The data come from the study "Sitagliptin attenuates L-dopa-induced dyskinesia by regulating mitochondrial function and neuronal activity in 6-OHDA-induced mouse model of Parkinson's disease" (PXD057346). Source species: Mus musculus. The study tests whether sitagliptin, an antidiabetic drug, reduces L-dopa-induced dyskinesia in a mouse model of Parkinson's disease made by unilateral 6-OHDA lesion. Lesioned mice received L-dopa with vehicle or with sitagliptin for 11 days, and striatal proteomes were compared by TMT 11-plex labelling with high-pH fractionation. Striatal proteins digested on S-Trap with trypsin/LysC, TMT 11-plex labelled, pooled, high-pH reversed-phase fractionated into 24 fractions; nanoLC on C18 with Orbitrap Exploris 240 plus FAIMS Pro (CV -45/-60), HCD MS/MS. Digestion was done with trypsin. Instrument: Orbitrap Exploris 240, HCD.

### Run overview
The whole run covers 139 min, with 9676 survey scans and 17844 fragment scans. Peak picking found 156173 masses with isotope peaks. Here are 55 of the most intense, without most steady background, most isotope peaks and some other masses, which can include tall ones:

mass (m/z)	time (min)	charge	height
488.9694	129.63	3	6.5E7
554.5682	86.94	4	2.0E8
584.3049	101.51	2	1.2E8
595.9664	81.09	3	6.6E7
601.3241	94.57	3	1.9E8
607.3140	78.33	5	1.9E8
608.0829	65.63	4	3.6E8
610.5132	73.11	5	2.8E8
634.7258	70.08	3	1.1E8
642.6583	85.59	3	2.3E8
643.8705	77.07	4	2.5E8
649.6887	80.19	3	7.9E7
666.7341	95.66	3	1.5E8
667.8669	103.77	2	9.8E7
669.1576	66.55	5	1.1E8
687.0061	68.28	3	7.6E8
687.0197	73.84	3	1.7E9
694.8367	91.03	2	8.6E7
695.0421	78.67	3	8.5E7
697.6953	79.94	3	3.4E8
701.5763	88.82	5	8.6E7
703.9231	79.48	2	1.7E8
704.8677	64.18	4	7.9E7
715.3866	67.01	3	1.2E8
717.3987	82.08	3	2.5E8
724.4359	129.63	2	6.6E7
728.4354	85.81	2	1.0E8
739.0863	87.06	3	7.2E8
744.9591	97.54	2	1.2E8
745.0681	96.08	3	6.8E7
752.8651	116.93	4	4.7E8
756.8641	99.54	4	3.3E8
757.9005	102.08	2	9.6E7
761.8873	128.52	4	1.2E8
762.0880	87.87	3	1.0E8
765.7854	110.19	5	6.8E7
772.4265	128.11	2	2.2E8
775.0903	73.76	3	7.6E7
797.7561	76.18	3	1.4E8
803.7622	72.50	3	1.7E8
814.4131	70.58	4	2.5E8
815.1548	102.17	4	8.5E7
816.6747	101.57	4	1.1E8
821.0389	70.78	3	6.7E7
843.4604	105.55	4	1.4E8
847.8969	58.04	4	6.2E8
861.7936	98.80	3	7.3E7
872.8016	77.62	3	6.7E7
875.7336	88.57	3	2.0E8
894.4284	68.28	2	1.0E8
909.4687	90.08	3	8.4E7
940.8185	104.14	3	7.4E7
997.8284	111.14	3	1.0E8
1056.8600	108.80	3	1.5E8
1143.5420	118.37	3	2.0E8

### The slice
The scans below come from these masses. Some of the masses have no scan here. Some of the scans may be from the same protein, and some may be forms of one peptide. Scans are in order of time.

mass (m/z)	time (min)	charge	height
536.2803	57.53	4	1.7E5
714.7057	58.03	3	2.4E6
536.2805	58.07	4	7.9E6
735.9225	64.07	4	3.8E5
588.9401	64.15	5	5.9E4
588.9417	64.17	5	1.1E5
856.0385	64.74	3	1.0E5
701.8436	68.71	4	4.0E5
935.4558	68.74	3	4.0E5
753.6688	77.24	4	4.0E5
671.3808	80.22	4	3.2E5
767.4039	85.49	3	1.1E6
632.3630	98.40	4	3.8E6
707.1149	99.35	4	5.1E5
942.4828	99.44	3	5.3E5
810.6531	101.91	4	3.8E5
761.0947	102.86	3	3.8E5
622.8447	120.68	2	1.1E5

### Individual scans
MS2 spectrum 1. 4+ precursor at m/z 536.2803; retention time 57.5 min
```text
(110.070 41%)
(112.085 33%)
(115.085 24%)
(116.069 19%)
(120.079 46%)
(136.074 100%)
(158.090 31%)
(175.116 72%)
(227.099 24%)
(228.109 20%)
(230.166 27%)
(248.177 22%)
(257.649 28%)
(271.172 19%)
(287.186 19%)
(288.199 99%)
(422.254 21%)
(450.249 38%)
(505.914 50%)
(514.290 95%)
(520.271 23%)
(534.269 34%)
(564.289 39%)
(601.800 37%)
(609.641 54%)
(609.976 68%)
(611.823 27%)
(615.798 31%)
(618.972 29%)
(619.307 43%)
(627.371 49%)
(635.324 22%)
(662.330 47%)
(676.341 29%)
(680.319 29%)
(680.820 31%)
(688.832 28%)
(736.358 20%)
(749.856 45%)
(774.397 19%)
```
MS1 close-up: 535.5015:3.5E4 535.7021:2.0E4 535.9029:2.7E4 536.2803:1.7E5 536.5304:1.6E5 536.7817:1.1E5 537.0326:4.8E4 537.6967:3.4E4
Peak annotations: 175.116: y1 +R | 288.199: y2 +L | 514.290: y4 +PE | 257.649: y4++ | 627.371: y5 +L | 611.823: y9++ | 676.341: y10++ +E | 619.307: y14+++ | 287.186: b1 +[TMT6plex]-G | 450.249: b2 +Y | 564.289: b3 +N | 635.324: b4 +A | 534.269: b7++ +REF | 615.798: b8++ +Y | 680.319: b9++ +E | 505.914: b10+++ +R | 618.972: b13+++ +LPE | 158.090: y1-NH3 | 271.172: y2-NH3 | 774.397: b5-NH3 | 749.856: b10-NH3++ | 422.254: a2 | 227.099: internal PE | 112.085: imm(R-NH3) | 120.079: imm(F) | 136.074: imm(Y) | 230.166: intact tag | 680.820: b9++ iso1
Possible identities:
- [TMT6plex]-GYNAREFYERLPELR, probability 0.99

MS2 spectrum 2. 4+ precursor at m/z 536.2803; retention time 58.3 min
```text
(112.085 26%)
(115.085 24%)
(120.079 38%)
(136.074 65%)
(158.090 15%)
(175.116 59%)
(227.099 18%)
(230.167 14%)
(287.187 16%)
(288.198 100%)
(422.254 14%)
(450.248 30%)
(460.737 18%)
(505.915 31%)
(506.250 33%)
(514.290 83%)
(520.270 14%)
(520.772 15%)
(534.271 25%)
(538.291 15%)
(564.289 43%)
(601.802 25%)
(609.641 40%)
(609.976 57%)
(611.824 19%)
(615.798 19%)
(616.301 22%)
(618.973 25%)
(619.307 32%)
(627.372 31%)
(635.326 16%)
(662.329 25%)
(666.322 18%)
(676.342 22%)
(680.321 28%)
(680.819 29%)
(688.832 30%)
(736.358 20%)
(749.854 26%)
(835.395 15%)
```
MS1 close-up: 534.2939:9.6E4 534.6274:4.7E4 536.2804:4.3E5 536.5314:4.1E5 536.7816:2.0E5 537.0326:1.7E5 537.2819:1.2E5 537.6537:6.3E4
Same precursor as scan 1. Shared peaks include scan 1's b13+++, y1, y2, y4, y5, y9++, y10++ and y14+++.
Peak annotations: 175.116: y1 +R | 288.198: y2 +L | 514.290: y4 +PE | 627.372: y5 +L | 538.291: y8++ +YER | 611.824: y9++ +F | 676.342: y10++ +E | 619.307: y14+++ | 287.187: b1 +[TMT6plex]-G | 450.248: b2 +Y | 564.289: b3 +N | 635.326: b4 +A | 460.737: b6++ +RE | 534.271: b7++ +F | 615.798: b8++ +Y | 680.321: b9++ +E | 505.915: b10+++ +R | 618.973: b13+++ +LPE | 158.090: y1-NH3 | 749.854: b10-NH3++ | 422.254: a2 | 227.099: internal PE | 112.085: imm(R-NH3) | 120.079: imm(F) | 136.074: imm(Y) | 230.167: intact tag | 506.250: b10+++ iso1 | 616.301: b8++ iso1 | 680.819: b9++ iso1
Possible identities:
- [TMT6plex]-GYNAREFYERLPELR, probability 0.99

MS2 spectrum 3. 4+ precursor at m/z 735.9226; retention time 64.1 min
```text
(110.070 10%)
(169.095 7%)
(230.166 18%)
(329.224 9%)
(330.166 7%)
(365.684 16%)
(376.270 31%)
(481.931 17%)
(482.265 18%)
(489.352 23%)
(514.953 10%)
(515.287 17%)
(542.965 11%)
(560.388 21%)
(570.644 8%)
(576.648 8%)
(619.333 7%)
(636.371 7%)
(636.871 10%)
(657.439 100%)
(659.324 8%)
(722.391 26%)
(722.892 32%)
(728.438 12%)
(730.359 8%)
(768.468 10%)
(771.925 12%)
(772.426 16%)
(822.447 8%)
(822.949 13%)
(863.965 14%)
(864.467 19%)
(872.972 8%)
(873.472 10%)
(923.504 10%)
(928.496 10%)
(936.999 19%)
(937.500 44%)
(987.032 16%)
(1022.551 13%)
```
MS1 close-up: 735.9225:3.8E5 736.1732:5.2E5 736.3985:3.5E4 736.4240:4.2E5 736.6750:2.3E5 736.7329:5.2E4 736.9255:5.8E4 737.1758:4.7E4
Peak annotations: 376.270: y1 +K[TMT6plex] | 489.352: y2 +L | 560.388: y3 +A | 657.439: y4 +P | 329.224: y4++ | 659.324: b3 +[TMT6plex]-YHE | 330.166: b3++ | 730.359: b4 +A | 365.684: b4++ | 636.371: b7++ +LAK[TMT6plex] | 722.391: b9++ +GD | 481.931: b9+++ | 771.925: b10++ +V | 514.953: b10+++ | 822.447: b11++ +T | 872.972: b12++ +T | 936.999: b13++ +Q | 768.468: y5-NH3 | 863.965: b12-H2O++ | 169.095: internal PA | 110.070: imm(H) | 230.166: intact tag | 482.265: b9+++ iso1 | 515.287: b10+++ iso1 | 636.871: b7++ iso1 | 722.892: b9++ iso1 | 772.426: b10++ iso1 | 822.949: b11++ iso1 | 864.467: b12-H2O++ iso1 | 873.472: b12++ iso1
Possible identities:
- [TMT6plex]-YHEALAK[TMT6plex]GDVTTQVALQPALK[TMT6plex], probability 0.99

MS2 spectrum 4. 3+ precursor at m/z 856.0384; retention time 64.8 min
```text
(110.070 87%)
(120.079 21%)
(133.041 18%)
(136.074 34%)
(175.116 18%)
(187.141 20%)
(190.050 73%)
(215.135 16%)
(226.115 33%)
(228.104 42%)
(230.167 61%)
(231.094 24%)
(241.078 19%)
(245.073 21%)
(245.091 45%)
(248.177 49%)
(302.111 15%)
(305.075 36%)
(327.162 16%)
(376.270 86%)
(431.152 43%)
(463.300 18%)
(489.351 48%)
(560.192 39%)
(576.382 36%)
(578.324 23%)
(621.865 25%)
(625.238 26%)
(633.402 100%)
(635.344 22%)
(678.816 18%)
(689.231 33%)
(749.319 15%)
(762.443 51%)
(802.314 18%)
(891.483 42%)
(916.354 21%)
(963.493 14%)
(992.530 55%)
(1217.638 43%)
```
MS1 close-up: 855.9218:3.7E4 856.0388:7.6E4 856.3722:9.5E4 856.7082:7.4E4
Peak annotations: 376.270: y1 +K[TMT6plex] | 489.351: y2 +I | 576.382: y3 +S | 633.402: y4 +G | 762.443: y5 +E | 891.483: y6 +E | 992.530: y7 +T | 1217.638: y9 +PQ | 190.050: b1 +[Acetyl]-M[Oxidation] | 305.075: b2 +D | 241.078: b2-CH4SO | 302.111: internal PM[Oxidation]G | 327.162: internal PQT | 431.152: internal EPM[Oxidation]G | 560.192: internal PM[Oxidation]GEE | 689.231: internal PM[Oxidation]GEEE | 230.167: intact tag
Possible identities:
- [Acetyl]-M[Oxidation]DEPM[Oxidation]GEEEINPQTEEGSIK[TMT6plex], probability 0.99

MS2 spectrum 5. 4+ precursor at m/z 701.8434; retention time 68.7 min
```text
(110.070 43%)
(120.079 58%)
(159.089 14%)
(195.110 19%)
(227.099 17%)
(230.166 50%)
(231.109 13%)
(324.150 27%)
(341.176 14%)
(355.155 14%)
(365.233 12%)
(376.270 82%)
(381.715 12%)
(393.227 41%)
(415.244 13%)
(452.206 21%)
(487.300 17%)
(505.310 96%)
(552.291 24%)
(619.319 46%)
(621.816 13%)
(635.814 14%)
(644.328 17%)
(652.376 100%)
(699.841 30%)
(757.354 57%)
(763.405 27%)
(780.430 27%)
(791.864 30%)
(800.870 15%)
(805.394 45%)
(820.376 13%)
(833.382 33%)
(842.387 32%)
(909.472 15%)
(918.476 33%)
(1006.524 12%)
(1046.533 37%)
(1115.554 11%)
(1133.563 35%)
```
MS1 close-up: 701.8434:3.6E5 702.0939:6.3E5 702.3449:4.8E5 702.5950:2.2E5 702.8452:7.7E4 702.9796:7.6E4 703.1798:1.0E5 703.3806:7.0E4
Peak annotations: 376.270: y1 +K[TMT6plex] | 505.310: y2 +E | 652.376: y3 +F | 780.430: y4 +Q | 909.472: y5 +E | 1006.524: y6 +P | 552.291: y7++ +P | 393.227: b1 +[TMT6plex]-Y | 619.319: b3 +PE | 805.394: b4 +W | 918.476: b5 +L | 1046.533: b6 +Q | 1133.563: b7 +S | 635.814: b8++ +H | 699.841: b9++ +Q | 757.354: b10++ +D | 800.870: b11++ +S | 487.300: y2-H2O | 763.405: y4-NH3 | 381.715: y4-H2O++ | 1115.554: b7-H2O | 791.864: b11-H2O++ | 842.387: b12-H2O++ | 365.233: a1 | 195.110: internal PP | 227.099: internal PE | 324.150: internal PPE | 355.155: internal PEQ | 452.206: internal PPEQ | 110.070: imm(H) | 120.079: imm(F) | 159.089: imm(W) | 230.166: intact tag
Possible identities:
- [TMT6plex]-YPEWLQSHQDSTPPEQFEK[TMT6plex], probability 0.99

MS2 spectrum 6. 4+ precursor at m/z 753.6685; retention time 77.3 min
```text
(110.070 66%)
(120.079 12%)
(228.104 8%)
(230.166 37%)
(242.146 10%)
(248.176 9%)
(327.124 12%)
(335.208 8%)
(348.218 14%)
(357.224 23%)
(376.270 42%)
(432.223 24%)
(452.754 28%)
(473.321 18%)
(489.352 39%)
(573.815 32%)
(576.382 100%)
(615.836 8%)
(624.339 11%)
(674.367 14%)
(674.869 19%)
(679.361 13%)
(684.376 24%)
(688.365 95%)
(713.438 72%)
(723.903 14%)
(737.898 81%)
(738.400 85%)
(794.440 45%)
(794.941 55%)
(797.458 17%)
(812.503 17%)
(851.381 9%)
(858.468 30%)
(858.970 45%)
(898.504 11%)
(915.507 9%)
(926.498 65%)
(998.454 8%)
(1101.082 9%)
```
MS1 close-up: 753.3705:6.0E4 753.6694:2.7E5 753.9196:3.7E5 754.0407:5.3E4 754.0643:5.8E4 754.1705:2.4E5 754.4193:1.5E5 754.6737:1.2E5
Peak annotations: 376.270: y1 +K[TMT6plex] | 489.352: y2 +L | 576.382: y3 +S | 713.438: y4 +H | 357.224: y4++ | 812.503: y5 +V | 432.223: b2 +[TMT6plex]-SD | 452.754: b4++ +K[TMT6plex]D | 573.815: b6++ +LE | 624.339: b7++ +T | 688.365: b8++ +Q | 737.898: b9++ +V | 794.440: b10++ +I | 858.468: b11++ +Q | 348.218: y4-H2O++ | 679.361: b8-H2O++ | 242.146: internal IQ | 110.070: imm(H) | 230.166: intact tag | 738.400: b9++ iso1 | 794.941: b10++ iso1 | 858.970: b11++ iso1
Possible identities:
- [TMT6plex]-SDK[TMT6plex]DLETQVIQLNEQVHSLK[TMT6plex], probability 0.99

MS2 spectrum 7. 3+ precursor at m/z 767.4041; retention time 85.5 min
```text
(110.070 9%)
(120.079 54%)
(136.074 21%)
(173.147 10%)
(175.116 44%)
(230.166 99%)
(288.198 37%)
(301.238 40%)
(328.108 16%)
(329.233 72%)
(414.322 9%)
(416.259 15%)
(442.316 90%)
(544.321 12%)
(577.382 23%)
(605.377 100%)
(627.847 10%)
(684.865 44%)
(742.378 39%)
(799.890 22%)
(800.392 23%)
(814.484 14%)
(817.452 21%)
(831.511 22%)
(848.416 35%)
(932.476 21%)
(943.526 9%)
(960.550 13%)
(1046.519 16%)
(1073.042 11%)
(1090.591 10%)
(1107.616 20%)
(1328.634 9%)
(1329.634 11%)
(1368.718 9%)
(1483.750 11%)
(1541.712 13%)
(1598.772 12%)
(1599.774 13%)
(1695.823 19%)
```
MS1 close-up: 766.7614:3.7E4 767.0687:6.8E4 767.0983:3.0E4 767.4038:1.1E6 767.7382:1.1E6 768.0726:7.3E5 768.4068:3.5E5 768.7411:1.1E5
Peak annotations: 175.116: y1 +R | 288.198: y2 +L | 831.511: y5 +GK[TMT6plex]E | 416.259: y5++ | 960.550: y6 +E | 1107.616: y7 +F | 627.847: y8++ +F | 1368.718: y9 +N | 684.865: y9++ | 1483.750: y10 +D | 742.378: y10++ | 1598.772: y11 +N[Deamidated] | 799.890: y11++ | 1695.823: y12 +P | 848.416: y12++ | 329.233: b1 +[TMT6plex]-V | 442.316: b2 +L | 605.377: b3 +Y | 817.452: b5 +PN[Deamidated] | 932.476: b6 +D | 1046.519: b7 +N | 814.484: y5-NH3 | 943.526: y6-NH3 | 1090.591: y7-NH3 | 301.238: a1 | 414.322: a2 | 577.382: a3 | 328.108: internal PN[Deamidated]D | 544.321: internal EGK[TMT6plex] | 120.079: imm(F) | 136.074: imm(Y) | 230.166: intact tag | 800.392: y11++ iso1 | 1599.774: y11 iso1
Possible identities:
- [TMT6plex]-VLYPN[Deamidated]DNFFEGK[TMT6plex]ELR, probability 0.99

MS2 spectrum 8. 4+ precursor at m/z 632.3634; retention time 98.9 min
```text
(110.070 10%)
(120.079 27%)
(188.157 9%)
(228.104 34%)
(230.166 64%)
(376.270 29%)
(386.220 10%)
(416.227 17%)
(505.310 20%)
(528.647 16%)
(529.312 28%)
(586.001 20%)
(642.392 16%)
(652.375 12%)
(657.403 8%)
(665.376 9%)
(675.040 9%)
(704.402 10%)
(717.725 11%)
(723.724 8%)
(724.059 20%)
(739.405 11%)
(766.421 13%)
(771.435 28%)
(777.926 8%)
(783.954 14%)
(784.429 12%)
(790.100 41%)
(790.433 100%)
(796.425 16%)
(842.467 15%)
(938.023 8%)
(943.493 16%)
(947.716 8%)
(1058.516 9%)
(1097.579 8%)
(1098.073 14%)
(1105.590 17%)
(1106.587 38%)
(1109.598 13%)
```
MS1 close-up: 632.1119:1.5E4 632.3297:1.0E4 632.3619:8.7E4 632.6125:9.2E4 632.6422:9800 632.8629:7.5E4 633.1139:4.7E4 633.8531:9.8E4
Peak annotations: 376.270: y1 +K[TMT6plex] | 505.310: y2 +E | 652.375: y3 +F | 739.405: y4 +S | 796.425: y5 +G | 943.493: y6 +F | 1058.516: y7 +D | 586.001: y11+++ | 704.402: y14+++ +LLE | 416.227: b2 +[TMT6plex]-GE | 529.312: b3 +L | 642.392: b4 +L | 771.435: b5 +E | 842.467: b6 +A | 528.647: b10+++ | 938.023: b13++ +FGS | 717.725: b15+++ +FE | 777.926: y9-NH3++ | 783.954: b10-NH3++ | 120.079: imm(F) | 230.166: intact tag
Possible identities:
- [TMT6plex]-GELLEAIK[TMT6plex]RDFGSFEK[TMT6plex], probability 0.90

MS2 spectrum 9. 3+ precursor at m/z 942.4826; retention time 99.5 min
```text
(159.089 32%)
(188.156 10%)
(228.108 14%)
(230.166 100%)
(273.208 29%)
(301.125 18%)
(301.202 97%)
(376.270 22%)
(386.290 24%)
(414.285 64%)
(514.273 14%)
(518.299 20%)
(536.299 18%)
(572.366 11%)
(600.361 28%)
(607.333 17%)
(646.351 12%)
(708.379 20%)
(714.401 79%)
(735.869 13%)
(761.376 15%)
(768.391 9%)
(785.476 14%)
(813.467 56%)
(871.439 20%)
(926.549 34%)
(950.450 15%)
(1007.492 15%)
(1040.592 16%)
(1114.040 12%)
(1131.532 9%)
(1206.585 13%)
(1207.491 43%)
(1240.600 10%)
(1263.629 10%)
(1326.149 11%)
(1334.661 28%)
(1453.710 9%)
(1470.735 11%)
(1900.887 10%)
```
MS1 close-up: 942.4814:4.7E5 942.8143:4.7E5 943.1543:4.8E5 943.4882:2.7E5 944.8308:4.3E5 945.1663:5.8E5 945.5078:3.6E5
Peak annotations: 376.270: y1 +K[TMT6plex] | 536.299: y2 +C[Carbamidomethyl] | 607.333: y3 +A | 708.379: y4 +T | 871.439: y5 +Y | 514.273: y6++ +R | 1470.735: y10 | 735.869: y10++ | 950.450: y13++ +NWE | 1206.585: y17++ | 301.202: b1 +[TMT6plex]-A | 414.285: b2 +I | 600.361: b3 +W | 714.401: b4 +N | 813.467: b5 +V | 926.549: b6 +I | 1040.592: b7 +N | 1240.600: y8-NH3 | 1453.710: y10-NH3 | 273.208: a1 | 386.290: a2 | 572.366: a3 | 785.476: a5 | 301.125: internal WN | 159.089: imm(W) | 230.166: intact tag
Possible identities:
- [TMT6plex]-AIWNVINWENVTERYTAC[Carbamidomethyl]K[TMT6plex], probability 0.99

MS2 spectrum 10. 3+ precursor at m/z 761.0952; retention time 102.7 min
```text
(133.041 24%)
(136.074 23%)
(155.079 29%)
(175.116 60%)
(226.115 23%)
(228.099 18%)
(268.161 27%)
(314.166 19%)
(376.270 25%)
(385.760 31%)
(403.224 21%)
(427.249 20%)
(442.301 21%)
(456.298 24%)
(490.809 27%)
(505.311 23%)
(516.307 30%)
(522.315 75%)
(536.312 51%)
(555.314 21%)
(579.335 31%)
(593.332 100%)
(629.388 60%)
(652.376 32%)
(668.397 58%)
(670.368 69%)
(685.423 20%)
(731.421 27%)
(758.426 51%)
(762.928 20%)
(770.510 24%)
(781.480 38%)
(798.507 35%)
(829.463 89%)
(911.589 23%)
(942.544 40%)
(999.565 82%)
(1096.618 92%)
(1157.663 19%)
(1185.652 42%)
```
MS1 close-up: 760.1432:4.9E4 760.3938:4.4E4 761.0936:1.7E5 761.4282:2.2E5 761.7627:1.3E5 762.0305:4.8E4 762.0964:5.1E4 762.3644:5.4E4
Peak annotations: 175.116: y1 +R | 403.224: y3 +VE | 516.307: y4 +I | 629.388: y5 +I | 758.426: y6 +E | 829.463: y7 +A | 942.544: y8 +L | 999.565: y9 +G | 1096.618: y10 +P | 685.423: b3 +[TMT6plex]-RWL | 798.507: b4 +L | 911.589: b5 +L | 456.298: b5++ | 536.312: b6++ +C[Carbamidomethyl] | 1185.652: b7 +N | 593.332: b7++ | 670.368: b9++ +PG | 555.314: b2-NH3 | 668.397: b3-NH3 | 781.480: b4-NH3 | 770.510: a4 | 1157.663: a7 | 155.079: internal PG | 268.161: internal PGL | 314.166: internal LAE | 427.249: internal LAEI | 133.041: imm(C(cam))
Possible identities:
- [TMT6plex]-RWLLLC[Carbamidomethyl]NPGLAEIIVER, probability 0.99

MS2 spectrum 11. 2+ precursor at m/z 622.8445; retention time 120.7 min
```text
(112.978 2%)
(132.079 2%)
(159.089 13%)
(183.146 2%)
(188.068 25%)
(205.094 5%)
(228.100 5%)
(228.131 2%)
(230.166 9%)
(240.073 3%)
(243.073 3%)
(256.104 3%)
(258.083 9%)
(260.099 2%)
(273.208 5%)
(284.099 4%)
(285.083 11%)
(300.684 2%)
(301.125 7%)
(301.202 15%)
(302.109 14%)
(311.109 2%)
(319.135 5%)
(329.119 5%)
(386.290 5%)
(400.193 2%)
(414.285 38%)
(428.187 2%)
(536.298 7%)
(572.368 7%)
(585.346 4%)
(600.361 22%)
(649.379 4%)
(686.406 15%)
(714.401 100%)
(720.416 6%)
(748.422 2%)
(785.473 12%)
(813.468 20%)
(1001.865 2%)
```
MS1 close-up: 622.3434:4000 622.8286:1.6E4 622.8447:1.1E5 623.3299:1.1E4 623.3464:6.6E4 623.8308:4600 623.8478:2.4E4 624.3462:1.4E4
Relative to scan 9, this peptide measures about 1580.75 Da lighter. Recurring here: that scan's b1, b2, b3, b4 and b5.
Peak annotations: 205.094: y1 +W | 319.135: y2 +N | 301.202: b1 +[TMT6plex]-A | 414.285: b2 +I | 600.361: b3 +W | 714.401: b4 +N | 813.468: b5 +V | 301.125: y2-H2O | 302.109: y2-NH3 | 273.208: a1 | 386.290: a2 | 572.368: a3 | 686.406: a4 | 785.473: a5 | 228.131: internal IN | 400.193: internal WNV | 159.089: imm(W) | 230.166: intact tag
Possible identities:
- [TMT6plex]-AIWNVINW, probability 0.99

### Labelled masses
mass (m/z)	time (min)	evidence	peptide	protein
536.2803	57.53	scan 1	[TMT6plex]-GYNAREFYERLPELR	Pygb
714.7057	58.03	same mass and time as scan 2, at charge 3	[TMT6plex]-GYNAREFYERLPELR	Pygb
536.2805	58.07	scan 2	[TMT6plex]-GYNAREFYERLPELR	Pygb
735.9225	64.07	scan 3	[TMT6plex]-YHEALAK[TMT6plex]GDVTTQVALQPALK[TMT6plex]	Sod2
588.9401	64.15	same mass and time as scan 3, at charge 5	[TMT6plex]-YHEALAK[TMT6plex]GDVTTQVALQPALK[TMT6plex]	Sod2
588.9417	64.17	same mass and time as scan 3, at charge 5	[TMT6plex]-YHEALAK[TMT6plex]GDVTTQVALQPALK[TMT6plex]	Sod2
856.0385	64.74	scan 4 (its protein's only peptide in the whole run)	[Acetyl]-M[Oxidation]DEPM[Oxidation]GEEEINPQTEEGSIK[TMT6plex]	Rps6ka3 (rests on one peptide)
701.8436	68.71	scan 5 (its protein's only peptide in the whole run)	[TMT6plex]-YPEWLQSHQDSTPPEQFEK[TMT6plex]	Pex19 (rests on one peptide)
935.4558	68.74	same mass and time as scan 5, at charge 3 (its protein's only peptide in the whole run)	[TMT6plex]-YPEWLQSHQDSTPPEQFEK[TMT6plex]	Pex19 (rests on one peptide)
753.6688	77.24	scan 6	[TMT6plex]-SDK[TMT6plex]DLETQVIQLNEQVHSLK[TMT6plex]	Mapre2
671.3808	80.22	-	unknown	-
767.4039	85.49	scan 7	[TMT6plex]-VLYPN[Deamidated]DNFFEGK[TMT6plex]ELR	Pygb (or a close relative)
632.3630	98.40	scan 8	[TMT6plex]-GELLEAIK[TMT6plex]RDFGSFEK[TMT6plex]	Sod2
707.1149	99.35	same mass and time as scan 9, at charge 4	[TMT6plex]-AIWNVINWENVTERYTAC[Carbamidomethyl]K[TMT6plex]	Sod2
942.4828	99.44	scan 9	[TMT6plex]-AIWNVINWENVTERYTAC[Carbamidomethyl]K[TMT6plex]	Sod2
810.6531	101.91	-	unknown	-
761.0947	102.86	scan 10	[TMT6plex]-RWLLLC[Carbamidomethyl]NPGLAEIIVER	Pygb
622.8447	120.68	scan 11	[TMT6plex]-AIWNVINW	Sod2

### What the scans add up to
- Scans 1, 2, 7 and 10: 3 peptides of Glycogen phosphorylase, brain form (Pygb, Q8CI94). These scans cover residues 279-293, 491-507 and 726-740 of its 843 residues. 1 of the peptides could also come from a close relative.
- Scans 3, 8, 9 and 11: 4 peptides of Superoxide dismutase [Mn], mitochondrial (Sod2, P09671). These scans cover residues 69-89, 115-130 and 203-221 of its 222 residues.